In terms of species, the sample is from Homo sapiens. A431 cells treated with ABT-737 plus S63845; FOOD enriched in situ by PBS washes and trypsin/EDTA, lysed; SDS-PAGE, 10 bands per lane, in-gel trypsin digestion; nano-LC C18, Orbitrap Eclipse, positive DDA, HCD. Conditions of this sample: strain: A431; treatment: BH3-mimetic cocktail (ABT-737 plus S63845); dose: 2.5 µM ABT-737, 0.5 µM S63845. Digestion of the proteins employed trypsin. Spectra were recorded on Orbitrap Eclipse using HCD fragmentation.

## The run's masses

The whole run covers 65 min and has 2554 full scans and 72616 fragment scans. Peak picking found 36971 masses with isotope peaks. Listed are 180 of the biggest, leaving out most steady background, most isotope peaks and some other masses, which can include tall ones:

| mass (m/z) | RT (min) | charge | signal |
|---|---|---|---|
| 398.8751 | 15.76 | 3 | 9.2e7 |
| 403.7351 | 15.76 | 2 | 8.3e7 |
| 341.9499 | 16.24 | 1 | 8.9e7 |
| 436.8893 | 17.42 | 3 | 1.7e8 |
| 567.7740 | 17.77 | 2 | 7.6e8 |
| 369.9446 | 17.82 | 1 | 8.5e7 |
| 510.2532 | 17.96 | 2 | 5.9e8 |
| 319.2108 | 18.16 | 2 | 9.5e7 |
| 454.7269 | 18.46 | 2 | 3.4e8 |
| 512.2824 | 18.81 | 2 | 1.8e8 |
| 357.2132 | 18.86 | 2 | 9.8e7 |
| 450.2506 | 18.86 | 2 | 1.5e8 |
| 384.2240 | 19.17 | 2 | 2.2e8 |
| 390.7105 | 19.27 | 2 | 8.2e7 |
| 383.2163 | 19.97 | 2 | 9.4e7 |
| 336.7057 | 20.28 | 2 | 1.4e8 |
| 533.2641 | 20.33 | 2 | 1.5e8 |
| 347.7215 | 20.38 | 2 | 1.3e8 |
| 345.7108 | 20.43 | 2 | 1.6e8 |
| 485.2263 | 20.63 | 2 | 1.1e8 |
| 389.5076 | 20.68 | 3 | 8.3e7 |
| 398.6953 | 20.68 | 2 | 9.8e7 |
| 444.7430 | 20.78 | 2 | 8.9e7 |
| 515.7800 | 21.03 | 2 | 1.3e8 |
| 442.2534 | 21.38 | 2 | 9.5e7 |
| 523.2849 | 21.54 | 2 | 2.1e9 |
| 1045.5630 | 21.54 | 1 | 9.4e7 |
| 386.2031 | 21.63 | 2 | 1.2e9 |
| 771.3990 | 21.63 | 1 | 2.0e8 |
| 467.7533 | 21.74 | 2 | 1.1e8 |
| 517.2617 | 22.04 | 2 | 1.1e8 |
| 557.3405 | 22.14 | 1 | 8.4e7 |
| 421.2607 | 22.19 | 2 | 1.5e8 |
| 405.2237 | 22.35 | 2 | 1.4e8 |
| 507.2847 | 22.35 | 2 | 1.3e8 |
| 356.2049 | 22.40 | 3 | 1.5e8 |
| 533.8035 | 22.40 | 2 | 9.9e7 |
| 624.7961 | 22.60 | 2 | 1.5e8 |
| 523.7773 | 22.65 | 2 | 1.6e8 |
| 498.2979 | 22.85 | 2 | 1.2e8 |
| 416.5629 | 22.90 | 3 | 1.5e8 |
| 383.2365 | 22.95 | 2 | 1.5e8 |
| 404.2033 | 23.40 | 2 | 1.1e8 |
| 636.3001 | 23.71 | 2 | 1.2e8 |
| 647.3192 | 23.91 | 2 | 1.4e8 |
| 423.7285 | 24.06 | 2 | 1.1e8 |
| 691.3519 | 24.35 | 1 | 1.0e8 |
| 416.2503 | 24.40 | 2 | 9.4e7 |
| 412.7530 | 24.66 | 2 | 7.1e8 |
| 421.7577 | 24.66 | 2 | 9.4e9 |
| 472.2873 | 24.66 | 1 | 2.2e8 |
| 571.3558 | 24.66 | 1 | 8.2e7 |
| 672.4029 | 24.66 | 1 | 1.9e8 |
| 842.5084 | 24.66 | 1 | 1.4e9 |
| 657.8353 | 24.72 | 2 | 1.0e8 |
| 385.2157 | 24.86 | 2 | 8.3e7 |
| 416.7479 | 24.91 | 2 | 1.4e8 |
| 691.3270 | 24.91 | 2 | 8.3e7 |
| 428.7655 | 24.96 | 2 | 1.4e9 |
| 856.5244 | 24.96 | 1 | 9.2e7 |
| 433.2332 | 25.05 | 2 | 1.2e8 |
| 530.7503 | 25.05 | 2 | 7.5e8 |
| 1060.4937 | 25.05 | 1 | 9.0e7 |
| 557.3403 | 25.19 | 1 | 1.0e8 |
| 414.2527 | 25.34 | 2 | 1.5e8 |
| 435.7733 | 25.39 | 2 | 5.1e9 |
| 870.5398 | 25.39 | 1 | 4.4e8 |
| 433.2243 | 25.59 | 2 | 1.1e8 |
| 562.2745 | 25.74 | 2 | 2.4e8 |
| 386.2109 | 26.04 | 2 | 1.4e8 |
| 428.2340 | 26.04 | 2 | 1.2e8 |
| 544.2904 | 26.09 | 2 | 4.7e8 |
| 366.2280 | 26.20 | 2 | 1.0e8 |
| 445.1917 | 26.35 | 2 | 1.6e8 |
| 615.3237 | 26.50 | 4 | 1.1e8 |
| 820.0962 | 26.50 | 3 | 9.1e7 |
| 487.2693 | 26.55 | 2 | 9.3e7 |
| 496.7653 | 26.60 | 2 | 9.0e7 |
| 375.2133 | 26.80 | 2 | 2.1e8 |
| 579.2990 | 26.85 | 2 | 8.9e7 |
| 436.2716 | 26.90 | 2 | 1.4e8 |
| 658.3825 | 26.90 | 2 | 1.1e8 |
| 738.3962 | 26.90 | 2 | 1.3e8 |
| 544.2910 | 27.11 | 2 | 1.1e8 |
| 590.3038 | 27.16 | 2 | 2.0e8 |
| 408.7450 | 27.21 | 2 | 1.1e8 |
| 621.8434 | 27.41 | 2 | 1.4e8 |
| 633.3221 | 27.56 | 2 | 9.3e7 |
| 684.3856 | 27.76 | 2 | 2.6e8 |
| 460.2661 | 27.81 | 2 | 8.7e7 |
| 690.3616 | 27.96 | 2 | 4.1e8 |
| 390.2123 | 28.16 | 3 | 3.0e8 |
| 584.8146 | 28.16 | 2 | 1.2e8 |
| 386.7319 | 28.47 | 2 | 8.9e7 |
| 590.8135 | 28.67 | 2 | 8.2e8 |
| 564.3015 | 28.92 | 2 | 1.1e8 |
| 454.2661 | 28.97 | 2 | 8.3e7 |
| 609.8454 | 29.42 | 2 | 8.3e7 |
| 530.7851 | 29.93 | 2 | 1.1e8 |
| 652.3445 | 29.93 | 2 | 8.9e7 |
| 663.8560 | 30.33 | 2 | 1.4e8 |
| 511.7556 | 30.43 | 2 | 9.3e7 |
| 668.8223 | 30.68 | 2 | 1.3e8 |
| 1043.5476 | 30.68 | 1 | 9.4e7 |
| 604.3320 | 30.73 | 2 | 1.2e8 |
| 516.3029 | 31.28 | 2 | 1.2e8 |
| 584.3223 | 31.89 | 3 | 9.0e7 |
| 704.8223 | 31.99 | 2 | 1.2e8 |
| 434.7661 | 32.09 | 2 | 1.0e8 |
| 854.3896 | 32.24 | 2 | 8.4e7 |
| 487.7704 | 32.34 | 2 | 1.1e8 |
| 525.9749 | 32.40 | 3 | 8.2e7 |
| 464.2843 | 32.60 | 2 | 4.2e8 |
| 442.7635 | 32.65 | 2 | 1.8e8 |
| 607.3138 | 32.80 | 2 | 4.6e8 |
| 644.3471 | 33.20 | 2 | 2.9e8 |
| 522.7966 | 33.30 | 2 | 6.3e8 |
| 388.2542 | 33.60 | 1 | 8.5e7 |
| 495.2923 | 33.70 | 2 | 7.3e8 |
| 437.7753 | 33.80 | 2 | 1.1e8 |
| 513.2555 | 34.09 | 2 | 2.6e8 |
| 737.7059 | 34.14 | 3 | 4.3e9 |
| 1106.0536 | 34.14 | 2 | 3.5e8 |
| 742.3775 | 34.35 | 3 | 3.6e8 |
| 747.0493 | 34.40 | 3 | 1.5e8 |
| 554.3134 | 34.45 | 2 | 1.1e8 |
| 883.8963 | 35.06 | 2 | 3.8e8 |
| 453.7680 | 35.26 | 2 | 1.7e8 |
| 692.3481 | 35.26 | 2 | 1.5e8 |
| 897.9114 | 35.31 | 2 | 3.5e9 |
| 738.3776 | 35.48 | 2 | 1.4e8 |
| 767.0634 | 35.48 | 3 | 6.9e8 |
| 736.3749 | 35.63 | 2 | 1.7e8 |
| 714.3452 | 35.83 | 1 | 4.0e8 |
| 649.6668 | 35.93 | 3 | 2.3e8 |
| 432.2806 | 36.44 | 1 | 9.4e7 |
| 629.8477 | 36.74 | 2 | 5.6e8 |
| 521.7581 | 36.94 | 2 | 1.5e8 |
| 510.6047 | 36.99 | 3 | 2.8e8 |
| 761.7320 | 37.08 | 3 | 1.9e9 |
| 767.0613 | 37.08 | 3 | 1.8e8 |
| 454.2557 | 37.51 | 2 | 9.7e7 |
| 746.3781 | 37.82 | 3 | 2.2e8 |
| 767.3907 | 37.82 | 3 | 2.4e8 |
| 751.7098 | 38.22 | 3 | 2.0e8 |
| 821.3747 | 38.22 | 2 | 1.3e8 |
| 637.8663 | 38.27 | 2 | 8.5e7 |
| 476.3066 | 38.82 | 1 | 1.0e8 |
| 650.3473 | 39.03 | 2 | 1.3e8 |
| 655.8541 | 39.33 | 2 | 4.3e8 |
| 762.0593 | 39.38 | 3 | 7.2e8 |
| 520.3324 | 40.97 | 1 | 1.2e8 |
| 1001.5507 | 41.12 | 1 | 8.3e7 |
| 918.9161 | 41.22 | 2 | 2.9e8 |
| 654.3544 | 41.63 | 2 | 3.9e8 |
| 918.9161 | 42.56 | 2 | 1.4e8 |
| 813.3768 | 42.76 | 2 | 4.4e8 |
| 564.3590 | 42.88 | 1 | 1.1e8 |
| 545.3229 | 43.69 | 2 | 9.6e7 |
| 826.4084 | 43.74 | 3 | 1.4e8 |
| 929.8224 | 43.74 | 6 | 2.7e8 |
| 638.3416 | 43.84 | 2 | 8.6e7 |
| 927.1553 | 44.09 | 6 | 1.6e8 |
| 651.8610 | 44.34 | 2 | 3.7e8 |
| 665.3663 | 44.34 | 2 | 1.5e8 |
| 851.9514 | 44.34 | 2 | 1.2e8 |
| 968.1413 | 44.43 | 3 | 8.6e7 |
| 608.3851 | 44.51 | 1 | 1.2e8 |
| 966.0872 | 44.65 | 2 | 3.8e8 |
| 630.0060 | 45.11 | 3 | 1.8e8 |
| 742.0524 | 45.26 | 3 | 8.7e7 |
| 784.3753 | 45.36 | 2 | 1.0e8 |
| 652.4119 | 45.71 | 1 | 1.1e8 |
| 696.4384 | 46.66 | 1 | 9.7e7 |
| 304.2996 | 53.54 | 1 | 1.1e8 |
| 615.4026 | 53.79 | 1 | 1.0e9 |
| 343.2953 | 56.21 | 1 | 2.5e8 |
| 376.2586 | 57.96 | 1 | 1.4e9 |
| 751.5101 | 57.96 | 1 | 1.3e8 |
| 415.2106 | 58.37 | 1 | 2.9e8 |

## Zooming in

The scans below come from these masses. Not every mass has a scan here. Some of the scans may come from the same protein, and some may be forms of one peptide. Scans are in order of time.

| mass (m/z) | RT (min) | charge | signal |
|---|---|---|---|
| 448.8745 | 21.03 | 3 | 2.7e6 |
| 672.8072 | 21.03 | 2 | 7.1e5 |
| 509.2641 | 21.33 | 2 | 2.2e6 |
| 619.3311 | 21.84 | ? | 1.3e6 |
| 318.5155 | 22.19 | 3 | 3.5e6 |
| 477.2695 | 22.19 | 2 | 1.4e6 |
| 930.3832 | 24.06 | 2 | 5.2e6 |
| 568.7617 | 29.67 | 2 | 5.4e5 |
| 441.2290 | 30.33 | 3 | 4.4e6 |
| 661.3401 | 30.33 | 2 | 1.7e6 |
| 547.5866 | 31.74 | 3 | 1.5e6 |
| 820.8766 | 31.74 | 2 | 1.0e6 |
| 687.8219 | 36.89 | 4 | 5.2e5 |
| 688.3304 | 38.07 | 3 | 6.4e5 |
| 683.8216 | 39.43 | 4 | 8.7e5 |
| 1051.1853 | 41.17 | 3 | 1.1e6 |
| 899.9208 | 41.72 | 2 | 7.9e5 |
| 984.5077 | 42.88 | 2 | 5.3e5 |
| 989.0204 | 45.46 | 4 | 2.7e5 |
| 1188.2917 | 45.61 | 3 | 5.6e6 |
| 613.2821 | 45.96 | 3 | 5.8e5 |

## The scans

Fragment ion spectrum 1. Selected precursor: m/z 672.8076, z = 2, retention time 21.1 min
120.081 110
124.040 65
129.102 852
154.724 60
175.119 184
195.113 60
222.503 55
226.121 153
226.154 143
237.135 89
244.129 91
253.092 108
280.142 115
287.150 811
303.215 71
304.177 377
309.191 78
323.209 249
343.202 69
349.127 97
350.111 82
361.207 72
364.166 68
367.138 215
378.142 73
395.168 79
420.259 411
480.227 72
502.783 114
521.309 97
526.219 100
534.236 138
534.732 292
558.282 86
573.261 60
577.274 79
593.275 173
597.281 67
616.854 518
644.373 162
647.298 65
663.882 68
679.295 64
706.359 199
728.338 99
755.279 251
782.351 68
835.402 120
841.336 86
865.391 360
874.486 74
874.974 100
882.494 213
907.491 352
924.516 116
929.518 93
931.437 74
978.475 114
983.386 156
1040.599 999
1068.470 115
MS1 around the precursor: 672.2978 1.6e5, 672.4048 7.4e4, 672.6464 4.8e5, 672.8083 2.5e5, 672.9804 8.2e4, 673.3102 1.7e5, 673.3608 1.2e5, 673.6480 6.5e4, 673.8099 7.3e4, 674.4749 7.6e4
Proposed sequence: DNHLHFYQDR (confidence 90%)
From: Actin filament-associated protein 1-like 2 (AFAP1L2, Q8N4X5)
Explained peaks:
* 175.119 = y1
* 728.338 = y5
* 865.391 = y6
* 978.475 = y7
* 558.282 = y8++
* 367.138 = b3
* 480.227 = b4
* 349.127 = b3-H2O
* 350.111 = b3-NH3
* 120.081 = immonium F

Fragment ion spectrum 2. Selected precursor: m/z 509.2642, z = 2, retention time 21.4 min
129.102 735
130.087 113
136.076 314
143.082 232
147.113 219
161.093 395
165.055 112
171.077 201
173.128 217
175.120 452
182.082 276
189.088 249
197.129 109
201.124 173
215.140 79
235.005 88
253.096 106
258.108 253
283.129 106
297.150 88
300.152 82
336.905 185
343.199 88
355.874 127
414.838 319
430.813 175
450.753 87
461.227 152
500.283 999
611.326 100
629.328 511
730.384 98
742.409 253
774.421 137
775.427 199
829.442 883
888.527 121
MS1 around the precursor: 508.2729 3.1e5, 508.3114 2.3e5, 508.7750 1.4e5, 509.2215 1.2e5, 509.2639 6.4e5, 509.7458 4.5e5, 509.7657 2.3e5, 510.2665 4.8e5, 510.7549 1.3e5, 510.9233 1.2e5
Proposed sequence: STSLEPVER (confidence 99%)
From: Actin filament-associated protein 1-like 2 (AFAP1L2, Q8N4X5)
Explained peaks:
* 175.120 = y1
* 500.283 = y4
* 629.328 = y5
* 742.409 = y6
* 829.442 = y7
* 189.088 = b2
* 171.077 = b2-H2O
* 258.108 = b3-H2O
* 161.093 = a2
* 173.128 = internal SL-CO
* 197.129 = internal PV
* 201.124 = internal SL

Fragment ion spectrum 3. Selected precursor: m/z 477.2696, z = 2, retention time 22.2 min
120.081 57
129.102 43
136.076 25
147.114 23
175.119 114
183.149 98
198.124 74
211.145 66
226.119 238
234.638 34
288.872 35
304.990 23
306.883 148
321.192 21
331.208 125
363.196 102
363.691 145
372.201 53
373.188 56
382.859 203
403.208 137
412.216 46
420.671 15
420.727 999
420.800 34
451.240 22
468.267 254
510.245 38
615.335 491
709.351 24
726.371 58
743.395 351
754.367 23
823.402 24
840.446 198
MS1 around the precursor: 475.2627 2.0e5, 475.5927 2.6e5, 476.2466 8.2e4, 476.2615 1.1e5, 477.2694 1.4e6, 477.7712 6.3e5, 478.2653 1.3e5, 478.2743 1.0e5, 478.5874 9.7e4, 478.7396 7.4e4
Proposed sequence: LPQFHGVR (confidence 99%)
From: ORM1-like protein 2 (ORMDL2, Q53FV1)
Explained peaks:
* 175.119 = y1
* 331.208 = y3
* 468.267 = y4
* 234.638 = y4++
* 615.335 = y5
* 743.395 = y6
* 372.201 = y6++
* 840.446 = y7
* 420.727 = y7++
* 211.145 = b2
* 451.240 = y4-NH3
* 726.371 = y6-NH3
* 363.691 = y6-NH3++
* 412.216 = y7-NH3++
* 321.192 = b3-H2O
* 183.149 = a2
* 198.124 = internal PQ-CO
* 226.119 = internal PQ
* 373.188 = internal PQF
* 510.245 = internal PQFH
* 120.081 = immonium F

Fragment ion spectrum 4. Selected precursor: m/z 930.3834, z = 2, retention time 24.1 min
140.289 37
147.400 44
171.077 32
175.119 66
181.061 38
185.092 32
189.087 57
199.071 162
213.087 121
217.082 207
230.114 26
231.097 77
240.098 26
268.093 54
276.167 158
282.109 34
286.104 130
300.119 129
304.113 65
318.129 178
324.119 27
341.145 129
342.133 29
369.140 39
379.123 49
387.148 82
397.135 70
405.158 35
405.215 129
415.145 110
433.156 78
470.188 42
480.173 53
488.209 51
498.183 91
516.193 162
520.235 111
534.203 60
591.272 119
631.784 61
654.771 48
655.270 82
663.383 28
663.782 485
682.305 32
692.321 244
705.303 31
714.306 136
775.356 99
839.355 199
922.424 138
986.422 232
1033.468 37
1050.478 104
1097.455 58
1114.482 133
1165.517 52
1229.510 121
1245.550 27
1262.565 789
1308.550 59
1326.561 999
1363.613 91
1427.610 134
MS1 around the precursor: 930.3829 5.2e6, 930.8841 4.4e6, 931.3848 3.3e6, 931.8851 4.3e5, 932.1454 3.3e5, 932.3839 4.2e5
Proposed sequence: ESSETPDQFM[Oxidation]TADETR (confidence 99%)
From: CD44 antigen (CD44, P16070)
Explained peaks:
* 175.119 = y1
* 276.167 = y2
* 520.235 = y4
* 591.272 = y5
* 692.321 = y6
* 839.355 = y7
* 986.422 = y8
* 1114.482 = y9
* 1229.510 = y10
* 1326.561 = y11
* 663.782 = y11++
* 1427.610 = y12
* 714.306 = y12++
* 217.082 = b2
* 304.113 = b3
* 433.156 = b4
* 534.203 = b5
* 775.356 = y7-CH4SO
* 922.424 = y8-CH4SO
* 1050.478 = y9-CH4SO
* 1097.455 = y9-NH3
* 1165.517 = y10-CH4SO
* 1262.565 = y11-CH4SO
* 1308.550 = y11-H2O
* 631.784 = y11-CH4SO++
* 655.270 = y11-NH3++
* 1363.613 = y12-CH4SO
* 682.305 = y12-CH4SO++
* 705.303 = y12-H2O++
* 199.071 = b2-H2O
* 286.104 = b3-H2O
* 415.145 = b4-H2O
* 516.193 = b5-H2O
* 189.087 = a2
* 405.158 = a4
* 185.092 = internal PD-CO
* 213.087 = internal PD
* 231.097 = internal ET
* 300.119 = internal SET-H2O
* 318.129 = internal SET
* 341.145 = internal PDQ

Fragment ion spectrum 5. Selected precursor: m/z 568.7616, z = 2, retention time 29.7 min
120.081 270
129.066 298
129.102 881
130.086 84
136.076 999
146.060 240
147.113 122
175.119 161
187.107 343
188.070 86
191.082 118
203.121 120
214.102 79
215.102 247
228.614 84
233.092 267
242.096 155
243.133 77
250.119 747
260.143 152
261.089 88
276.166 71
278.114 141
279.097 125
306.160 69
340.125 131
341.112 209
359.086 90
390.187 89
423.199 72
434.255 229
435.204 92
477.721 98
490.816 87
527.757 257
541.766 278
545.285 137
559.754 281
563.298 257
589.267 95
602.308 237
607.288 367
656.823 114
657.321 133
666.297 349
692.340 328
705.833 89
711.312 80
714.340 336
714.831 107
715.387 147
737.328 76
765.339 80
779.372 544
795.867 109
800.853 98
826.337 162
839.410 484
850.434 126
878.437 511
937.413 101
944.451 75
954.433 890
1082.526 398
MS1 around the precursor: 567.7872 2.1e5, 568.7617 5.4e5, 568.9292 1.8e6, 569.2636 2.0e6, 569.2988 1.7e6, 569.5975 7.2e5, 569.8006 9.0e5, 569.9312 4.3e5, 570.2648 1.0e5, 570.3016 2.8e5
Proposed sequence: QGGDLGWM[Oxidation]TR (confidence 90%)
From: Peptidyl-prolyl cis-trans isomerase NIMA-interacting 4 (PIN4, Q9Y237)
Explained peaks:
* 175.119 = y1
* 276.166 = y2
* 423.199 = y3
* 666.297 = y5
* 779.372 = y6
* 390.187 = y6++
* 715.387 = y6-CH4SO
* 944.451 = y9-CH4SO
* 340.125 = b4-H2O
* 341.112 = b4-NH3
* 559.754 = precursor-H2O++

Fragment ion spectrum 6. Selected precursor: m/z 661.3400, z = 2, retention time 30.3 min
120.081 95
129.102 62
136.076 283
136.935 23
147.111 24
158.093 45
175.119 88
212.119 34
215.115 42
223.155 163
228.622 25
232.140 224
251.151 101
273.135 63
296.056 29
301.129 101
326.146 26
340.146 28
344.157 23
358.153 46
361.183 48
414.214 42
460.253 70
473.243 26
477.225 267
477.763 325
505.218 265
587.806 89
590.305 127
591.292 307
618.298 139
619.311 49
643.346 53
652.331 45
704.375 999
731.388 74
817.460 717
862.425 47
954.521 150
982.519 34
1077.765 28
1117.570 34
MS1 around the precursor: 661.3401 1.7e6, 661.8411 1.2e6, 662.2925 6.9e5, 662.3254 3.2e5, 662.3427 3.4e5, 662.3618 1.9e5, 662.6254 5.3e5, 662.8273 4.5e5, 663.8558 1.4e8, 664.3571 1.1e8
Proposed sequence: FGYHIIMVEGR (confidence 99%)
From: Peptidyl-prolyl cis-trans isomerase NIMA-interacting 4 (PIN4, Q9Y237)
Explained peaks:
* 175.119 = y1
* 232.140 = y2
* 361.183 = y3
* 460.253 = y4
* 591.292 = y5
* 704.375 = y6
* 817.460 = y7
* 954.521 = y8
* 477.763 = y8++
* 1117.570 = y9
* 587.806 = y10++
* 505.218 = b4
* 618.298 = b5
* 731.388 = b6
* 862.425 = b7
* 158.093 = y1-NH3
* 215.115 = y2-NH3
* 344.157 = y3-NH3
* 477.225 = a4
* 590.305 = a5
* 652.331 = precursor-H2O++
* 223.155 = internal HI-CO
* 251.151 = internal HI
* 273.135 = internal YH-CO
* 301.129 = internal YH
* 358.153 = internal GYH
* 414.214 = internal YHI
* 473.243 = internal IMVE
* 120.081 = immonium F
* 136.076 = immonium Y

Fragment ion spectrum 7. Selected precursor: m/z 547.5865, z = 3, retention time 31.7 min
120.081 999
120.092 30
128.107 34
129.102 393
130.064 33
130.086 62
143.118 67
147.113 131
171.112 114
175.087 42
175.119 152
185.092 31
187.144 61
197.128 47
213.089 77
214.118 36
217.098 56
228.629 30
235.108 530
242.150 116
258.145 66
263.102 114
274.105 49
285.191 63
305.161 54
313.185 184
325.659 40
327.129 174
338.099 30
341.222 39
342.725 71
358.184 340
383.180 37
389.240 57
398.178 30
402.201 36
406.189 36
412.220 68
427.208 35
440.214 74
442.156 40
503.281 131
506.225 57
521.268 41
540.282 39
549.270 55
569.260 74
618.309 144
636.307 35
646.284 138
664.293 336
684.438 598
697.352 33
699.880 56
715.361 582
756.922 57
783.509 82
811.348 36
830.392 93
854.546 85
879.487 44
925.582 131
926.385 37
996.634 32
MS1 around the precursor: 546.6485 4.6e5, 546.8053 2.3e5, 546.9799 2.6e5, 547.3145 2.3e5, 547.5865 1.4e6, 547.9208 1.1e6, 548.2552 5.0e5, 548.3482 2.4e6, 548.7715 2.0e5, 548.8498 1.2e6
Proposed sequence: DFKDGTFDPDNLEK (confidence 99%)
From: Large ribosomal subunit protein mL41 (MRPL41, Q8IXM3)
Explained peaks:
* 147.113 = y1
* 389.240 = y3
* 503.281 = y4
* 618.309 = y5
* 715.361 = y6
* 358.184 = y6++
* 830.392 = y7
* 263.102 = b2
* 506.225 = b4
* 664.293 = b6
* 926.385 = b8
* 129.102 = y1-H2O
* 130.086 = y1-NH3
* 258.145 = y2-H2O
* 697.352 = y6-H2O
* 646.284 = b6-H2O
* 235.108 = a2
* 185.092 = internal DP-CO
* 213.089 = internal DP
* 274.105 = internal DGT
* 327.129 = internal PDN
* 402.201 = internal KDGT
* 440.214 = internal PDNL
* 442.156 = internal DPDN
* 569.260 = internal PDNLE
* 120.081 = immonium F
Probably mixed in: VAAAVPVIISR [z=2] - b2 171.112, y1 175.119, b3 242.150, b4 313.185, y6 684.438, y7 783.509, y8 854.546, y9 925.582

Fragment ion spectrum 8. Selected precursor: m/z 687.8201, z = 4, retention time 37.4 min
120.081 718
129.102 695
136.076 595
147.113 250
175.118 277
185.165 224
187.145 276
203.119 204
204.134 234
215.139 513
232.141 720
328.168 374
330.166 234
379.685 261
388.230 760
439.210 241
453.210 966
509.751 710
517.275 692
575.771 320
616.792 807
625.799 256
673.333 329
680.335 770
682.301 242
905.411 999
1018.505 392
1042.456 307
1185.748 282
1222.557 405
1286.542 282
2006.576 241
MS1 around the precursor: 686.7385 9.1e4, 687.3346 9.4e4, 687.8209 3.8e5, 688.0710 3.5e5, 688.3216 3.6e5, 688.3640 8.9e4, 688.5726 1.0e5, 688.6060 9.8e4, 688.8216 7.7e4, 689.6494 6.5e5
Proposed sequence: HAHLTDTEIMTLVDETNM[Oxidation]YEGVGR (confidence 90%)
From: Prefoldin subunit 1 (PFDN1, O60925)
Explained peaks:
* 175.118 = y1
* 232.141 = y2
* 388.230 = y4
* 517.275 = y5
* 680.335 = y6
* 1042.456 = y9
* 1286.542 = y11
* 905.411 = b8
* 453.210 = b8++
* 1018.505 = b9
* 509.751 = b9++
* 625.799 = b11++
* 379.685 = b7-H2O++
* 616.792 = b11-H2O++
* 673.333 = b12-H2O++
* 187.145 = internal LT-CO
* 215.139 = internal LT
* 330.166 = internal LTD
* 136.076 = immonium Y

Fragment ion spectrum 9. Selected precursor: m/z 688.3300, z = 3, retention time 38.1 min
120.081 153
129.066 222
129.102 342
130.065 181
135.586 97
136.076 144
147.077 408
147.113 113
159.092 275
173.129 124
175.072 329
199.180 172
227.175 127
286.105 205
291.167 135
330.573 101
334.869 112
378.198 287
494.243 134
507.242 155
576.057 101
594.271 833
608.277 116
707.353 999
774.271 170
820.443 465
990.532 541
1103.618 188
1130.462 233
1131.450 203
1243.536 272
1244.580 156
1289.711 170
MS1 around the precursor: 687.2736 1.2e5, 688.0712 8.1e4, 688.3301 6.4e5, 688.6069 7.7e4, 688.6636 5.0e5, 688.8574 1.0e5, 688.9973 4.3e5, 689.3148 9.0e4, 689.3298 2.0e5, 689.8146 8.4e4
Proposed sequence: SSEEM[Oxidation]GHWLGLLLSESGSK (confidence 99%)
From: Actin filament-associated protein 1-like 2 (AFAP1L2, Q8N4X5)
Explained peaks:
* 147.113 = y1
* 291.167 = y3
* 378.198 = y4
* 507.242 = y5
* 594.271 = y6
* 707.353 = y7
* 820.443 = y8
* 990.532 = y10
* 1103.618 = y11
* 1289.711 = y12
* 175.072 = b2
* 774.271 = b7
* 1130.462 = b10
* 1243.536 = b11
* 129.102 = y1-H2O
* 286.105 = b3-H2O
* 147.077 = a2
* 199.180 = internal LL-CO
* 227.175 = internal LL
* 159.092 = immonium W

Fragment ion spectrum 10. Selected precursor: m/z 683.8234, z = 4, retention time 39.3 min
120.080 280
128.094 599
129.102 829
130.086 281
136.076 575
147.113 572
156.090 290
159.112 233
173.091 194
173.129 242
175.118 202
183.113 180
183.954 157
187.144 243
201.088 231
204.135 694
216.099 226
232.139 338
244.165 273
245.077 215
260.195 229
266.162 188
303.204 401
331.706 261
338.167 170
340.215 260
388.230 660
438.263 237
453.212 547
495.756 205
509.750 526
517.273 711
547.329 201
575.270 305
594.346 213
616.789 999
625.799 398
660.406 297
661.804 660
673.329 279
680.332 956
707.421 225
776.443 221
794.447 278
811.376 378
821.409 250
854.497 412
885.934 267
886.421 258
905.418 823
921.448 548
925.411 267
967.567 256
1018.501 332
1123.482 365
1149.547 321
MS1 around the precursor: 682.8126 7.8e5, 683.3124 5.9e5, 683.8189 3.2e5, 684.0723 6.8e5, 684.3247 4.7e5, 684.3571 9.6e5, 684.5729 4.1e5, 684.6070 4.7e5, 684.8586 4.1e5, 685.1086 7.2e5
Relative to scan 8, the neutral mass is about 15.99 Da lighter. Recurring here: scan 8's b9, b9++, b11++, y1, y2, y4, y5 and y6.
Proposed sequence: HAHLTDTEIMTLVDETNMYEGVGR (confidence 99%)
From: Prefoldin subunit 1 (PFDN1, O60925)
Explained peaks:
* 175.118 = y1
* 232.139 = y2
* 388.230 = y4
* 517.273 = y5
* 680.332 = y6
* 811.376 = y7
* 925.411 = y8
* 338.167 = b6++
* 905.418 = b8
* 453.212 = b8++
* 1018.501 = b9
* 509.750 = b9++
* 1149.547 = b10
* 575.270 = b10++
* 625.799 = b11++
* 616.789 = b11-H2O++
* 673.329 = b12-H2O++
* 216.099 = internal TN
* 245.077 = internal DE
* 136.076 = immonium Y

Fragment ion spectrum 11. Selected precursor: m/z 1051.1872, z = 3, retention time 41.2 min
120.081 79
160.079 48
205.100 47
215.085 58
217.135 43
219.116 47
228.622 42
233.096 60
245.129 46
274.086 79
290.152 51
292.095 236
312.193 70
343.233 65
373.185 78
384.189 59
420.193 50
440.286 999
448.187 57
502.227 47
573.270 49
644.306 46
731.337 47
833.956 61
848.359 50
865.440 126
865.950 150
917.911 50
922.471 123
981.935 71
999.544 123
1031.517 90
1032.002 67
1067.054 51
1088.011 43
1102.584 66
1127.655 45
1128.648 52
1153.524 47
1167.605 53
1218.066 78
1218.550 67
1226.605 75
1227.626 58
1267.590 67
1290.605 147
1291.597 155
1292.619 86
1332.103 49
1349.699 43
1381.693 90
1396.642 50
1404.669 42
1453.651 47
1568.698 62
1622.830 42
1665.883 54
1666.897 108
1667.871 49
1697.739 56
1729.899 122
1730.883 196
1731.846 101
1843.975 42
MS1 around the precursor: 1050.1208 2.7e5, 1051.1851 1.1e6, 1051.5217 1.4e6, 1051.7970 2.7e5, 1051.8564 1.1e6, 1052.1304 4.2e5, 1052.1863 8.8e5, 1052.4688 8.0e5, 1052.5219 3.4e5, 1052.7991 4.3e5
Proposed sequence: GSM[Oxidation]VGPFQEAAFALPVSGM[Oxidation]DKPVFTDPPVK (confidence 60%)
From: Peptidyl-prolyl cis-trans isomerase NIMA-interacting 4 (PIN4, Q9Y237), if the peptide is right
Explained peaks:
* 343.233 = y3
* 440.286 = y4
* 999.544 = y9
* 1127.655 = y10
* 1729.899 = y16
* 865.440 = y16++
* 292.095 = b3
* 448.187 = b5
* 1665.883 = y16-CH4SO
* 274.086 = b3-H2O
* 384.189 = b5-CH4SO
* 1291.597 = b13-H2O
* 1404.669 = b14-H2O
* 1290.605 = b25-NH3++
* 1396.642 = b27-NH3++
* 420.193 = a5
* 217.135 = internal PF-CO
* 245.129 = internal PF
* 290.152 = internal AAF
* 373.185 = internal PFQ
* 502.227 = internal PFQE
* 644.306 = internal PFQEAA
* 120.081 = immonium F
* 1666.897 = y16-CH4SO isotope

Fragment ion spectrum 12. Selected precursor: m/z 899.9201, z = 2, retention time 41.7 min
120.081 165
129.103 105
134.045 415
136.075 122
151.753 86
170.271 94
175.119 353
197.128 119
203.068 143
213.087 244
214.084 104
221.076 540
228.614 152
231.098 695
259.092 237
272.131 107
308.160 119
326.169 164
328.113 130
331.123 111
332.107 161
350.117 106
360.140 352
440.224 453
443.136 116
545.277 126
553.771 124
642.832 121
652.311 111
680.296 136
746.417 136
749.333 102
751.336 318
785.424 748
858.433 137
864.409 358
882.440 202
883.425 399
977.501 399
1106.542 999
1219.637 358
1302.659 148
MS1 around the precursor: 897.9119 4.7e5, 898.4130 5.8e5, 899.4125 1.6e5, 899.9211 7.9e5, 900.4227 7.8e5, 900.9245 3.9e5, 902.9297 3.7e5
Proposed sequence: GSSPDVHALLEITEESD (confidence 99%)
From: Caveolae-associated protein 1 (CAVIN1, Q6NZI2)
Explained peaks:
* 134.045 = y1
* 221.076 = y2
* 350.117 = y3
* 680.296 = b7
* 751.336 = b8
* 864.409 = b9
* 977.501 = b10
* 1106.542 = b11
* 553.771 = b11++
* 1219.637 = b12
* 203.068 = y2-H2O
* 332.107 = y3-H2O
* 214.084 = b3-H2O
* 1302.659 = b13-H2O
* 213.087 = internal PD
* 231.098 = internal TE
* 259.092 = internal EE
* 360.140 = internal TEE

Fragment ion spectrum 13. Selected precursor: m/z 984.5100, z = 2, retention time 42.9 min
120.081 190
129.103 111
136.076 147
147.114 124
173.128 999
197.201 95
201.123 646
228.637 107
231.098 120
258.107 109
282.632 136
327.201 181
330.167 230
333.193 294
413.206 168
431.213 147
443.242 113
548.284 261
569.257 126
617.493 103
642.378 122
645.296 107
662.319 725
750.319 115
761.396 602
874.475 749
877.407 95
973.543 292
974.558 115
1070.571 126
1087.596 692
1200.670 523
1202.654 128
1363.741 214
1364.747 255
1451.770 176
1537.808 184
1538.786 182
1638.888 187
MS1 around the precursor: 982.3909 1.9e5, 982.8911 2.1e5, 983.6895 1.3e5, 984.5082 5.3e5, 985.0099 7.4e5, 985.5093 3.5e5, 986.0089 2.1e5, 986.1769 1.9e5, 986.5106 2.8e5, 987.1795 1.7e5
Proposed sequence: SLETSSYLNVLVNSQWK (confidence 99%)
From: Actin filament-associated protein 1-like 2 (AFAP1L2, Q8N4X5)
Explained peaks:
* 147.114 = y1
* 333.193 = y2
* 548.284 = y4
* 662.319 = y5
* 761.396 = y6
* 874.475 = y7
* 973.543 = y8
* 1087.596 = y9
* 1200.670 = y10
* 1363.741 = y11
* 1537.808 = y13
* 201.123 = b2
* 330.167 = b3
* 431.213 = b4
* 129.103 = y1-H2O
* 443.242 = y3-H2O
* 645.296 = y5-NH3
* 1070.571 = y9-NH3
* 413.206 = b4-H2O
* 750.319 = b7-H2O
* 173.128 = a2
* 231.098 = internal ET
* 327.201 = internal LNV
* 136.076 = immonium Y
* 1364.747 = y11 isotope

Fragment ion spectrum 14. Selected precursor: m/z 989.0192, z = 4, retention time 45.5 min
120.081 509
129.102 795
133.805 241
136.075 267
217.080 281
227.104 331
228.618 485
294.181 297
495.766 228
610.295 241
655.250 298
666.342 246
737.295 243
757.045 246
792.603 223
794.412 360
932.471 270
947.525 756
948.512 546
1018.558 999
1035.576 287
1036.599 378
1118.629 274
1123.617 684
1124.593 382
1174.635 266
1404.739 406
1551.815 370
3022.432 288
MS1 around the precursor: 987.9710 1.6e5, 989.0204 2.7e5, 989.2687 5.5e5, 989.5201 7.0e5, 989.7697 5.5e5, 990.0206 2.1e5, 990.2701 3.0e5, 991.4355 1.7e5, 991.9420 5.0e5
Proposed sequence: LKPYVSYLAPESEETPLTAAQLFSEAVAPAIEKDFK (confidence 60%)
From: Large ribosomal subunit protein mL41 (MRPL41, Q8IXM3), if the peptide is right
Explained peaks:
* 294.181 = y2
* 666.342 = y5
* 947.525 = y8
* 1018.558 = y9
* 1404.739 = y13
* 1551.815 = y14
* 1123.617 = y21++
* 1035.576 = b9
* 129.102 = y1-H2O
* 217.080 = internal ES
* 227.104 = internal PE
* 120.081 = immonium F
* 136.075 = immonium Y

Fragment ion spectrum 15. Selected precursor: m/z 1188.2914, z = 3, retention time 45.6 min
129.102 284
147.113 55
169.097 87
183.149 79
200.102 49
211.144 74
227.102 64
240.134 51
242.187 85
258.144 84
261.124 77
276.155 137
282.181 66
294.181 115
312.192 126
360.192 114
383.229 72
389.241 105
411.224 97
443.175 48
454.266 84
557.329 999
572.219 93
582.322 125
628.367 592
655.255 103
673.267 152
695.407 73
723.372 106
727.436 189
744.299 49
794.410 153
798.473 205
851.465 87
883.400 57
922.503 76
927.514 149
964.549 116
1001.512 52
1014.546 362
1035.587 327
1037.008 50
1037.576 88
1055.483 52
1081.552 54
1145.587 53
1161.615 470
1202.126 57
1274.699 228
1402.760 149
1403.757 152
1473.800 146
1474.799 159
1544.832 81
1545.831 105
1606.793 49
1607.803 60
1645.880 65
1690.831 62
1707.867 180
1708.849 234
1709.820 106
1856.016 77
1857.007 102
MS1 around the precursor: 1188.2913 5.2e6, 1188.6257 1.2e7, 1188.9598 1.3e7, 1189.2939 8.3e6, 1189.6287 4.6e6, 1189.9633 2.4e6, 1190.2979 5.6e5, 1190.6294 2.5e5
Proposed sequence: LKPYVSYLAPESEETPLTAAQLFSEAVAPAIEK (confidence 99%)
From: Large ribosomal subunit protein mL41 (MRPL41, Q8IXM3)
Explained peaks:
* 147.113 = y1
* 276.155 = y2
* 389.241 = y3
* 557.329 = y5
* 628.367 = y6
* 727.436 = y7
* 798.473 = y8
* 927.514 = y9
* 1014.546 = y10
* 1161.615 = y11
* 1274.699 = y12
* 1402.760 = y13
* 1473.800 = y14
* 1544.832 = y15
* 1645.880 = y16
* 1856.016 = y18
* 242.187 = b2
* 851.465 = b7
* 964.549 = b8
* 1035.587 = b9
* 1606.793 = b14
* 129.102 = y1-H2O
* 258.144 = y2-H2O
* 1690.831 = b15-NH3
* 1001.512 = b18-NH3++
* 169.097 = internal AP
* 183.149 = internal PL-CO
* 200.102 = internal AQ
* 211.144 = internal PL
* 227.102 = internal PE
* 240.134 = internal APA
* 261.124 = internal PY
* 282.181 = internal LAP
* 294.181 = internal TPL-H2O
* 312.192 = internal TPL
* 360.192 = internal PYV
* 383.229 = internal PLTA
* 411.224 = internal LAPE
* 443.175 = internal PESE
* 454.266 = internal PLTAA
* 572.219 = internal PESEE
* 582.322 = internal PLTAAQ
* 673.267 = internal PESEET
* 723.372 = internal PYVSYL
* 1403.757 = y13 isotope
* 1474.799 = y14 isotope
* 1545.831 = y15 isotope
* 1607.803 = b14 isotope
* 1857.007 = y18 isotope

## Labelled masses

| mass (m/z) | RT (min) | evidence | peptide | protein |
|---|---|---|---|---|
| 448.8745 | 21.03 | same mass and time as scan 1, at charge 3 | DNHLHFYQDR | AFAP1L2 |
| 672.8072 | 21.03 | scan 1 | DNHLHFYQDR | AFAP1L2 |
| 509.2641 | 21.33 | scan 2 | STSLEPVER | AFAP1L2 |
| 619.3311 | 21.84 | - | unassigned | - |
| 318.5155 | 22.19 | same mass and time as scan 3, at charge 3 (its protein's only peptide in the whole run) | LPQFHGVR | ORMDL2 (rests on one peptide) |
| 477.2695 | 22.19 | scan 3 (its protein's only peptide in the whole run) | LPQFHGVR | ORMDL2 (rests on one peptide) |
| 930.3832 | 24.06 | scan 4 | ESSETPDQFM[Oxidation]TADETR | CD44 |
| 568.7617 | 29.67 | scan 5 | QGGDLGWM[Oxidation]TR | PIN4 |
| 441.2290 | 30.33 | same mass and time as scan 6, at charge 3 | FGYHIIMVEGR | PIN4 |
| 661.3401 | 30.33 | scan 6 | FGYHIIMVEGR | PIN4 |
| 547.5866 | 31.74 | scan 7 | DFKDGTFDPDNLEK | MRPL41 |
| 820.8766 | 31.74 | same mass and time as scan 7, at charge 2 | DFKDGTFDPDNLEK | MRPL41 |
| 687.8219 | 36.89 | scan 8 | HAHLTDTEIMTLVDETNM[Oxidation]YEGVGR | PFDN1 |
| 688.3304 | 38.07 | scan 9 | SSEEM[Oxidation]GHWLGLLLSESGSK | AFAP1L2 |
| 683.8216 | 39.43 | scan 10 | HAHLTDTEIMTLVDETNMYEGVGR | PFDN1 |
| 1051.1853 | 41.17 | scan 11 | GSM[Oxidation]VGPFQEAAFALPVSGM[Oxidation]DKPVFTDPPVK (uncertain) | PIN4, if the peptide is right |
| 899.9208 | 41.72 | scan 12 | GSSPDVHALLEITEESD | CAVIN1 |
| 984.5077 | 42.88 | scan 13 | SLETSSYLNVLVNSQWK | AFAP1L2 |
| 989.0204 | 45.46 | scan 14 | LKPYVSYLAPESEETPLTAAQLFSEAVAPAIEKDFK (uncertain) | MRPL41, if the peptide is right |
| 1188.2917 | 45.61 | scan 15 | LKPYVSYLAPESEETPLTAAQLFSEAVAPAIEK | MRPL41 |
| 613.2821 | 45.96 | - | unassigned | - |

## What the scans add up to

- Scans 1, 2, 9 and 13: 4 peptides of Actin filament-associated protein 1-like 2 (AFAP1L2, Q8N4X5). These scans cover residues 344-369, 377-386 and 431-449 of its 818 residues.
- Scans 5 and 6: 2 peptides of Peptidyl-prolyl cis-trans isomerase NIMA-interacting 4 (PIN4, Q9Y237). These scans cover residues 78-87 and 120-130 of its 131 residues. Scan 11 may belong here too.
- Scans 7 and 15: 2 peptides of Large ribosomal subunit protein mL41 (MRPL41, Q8IXM3). These scans cover residues 70-116 of its 137 residues. Scan 14 may belong here too.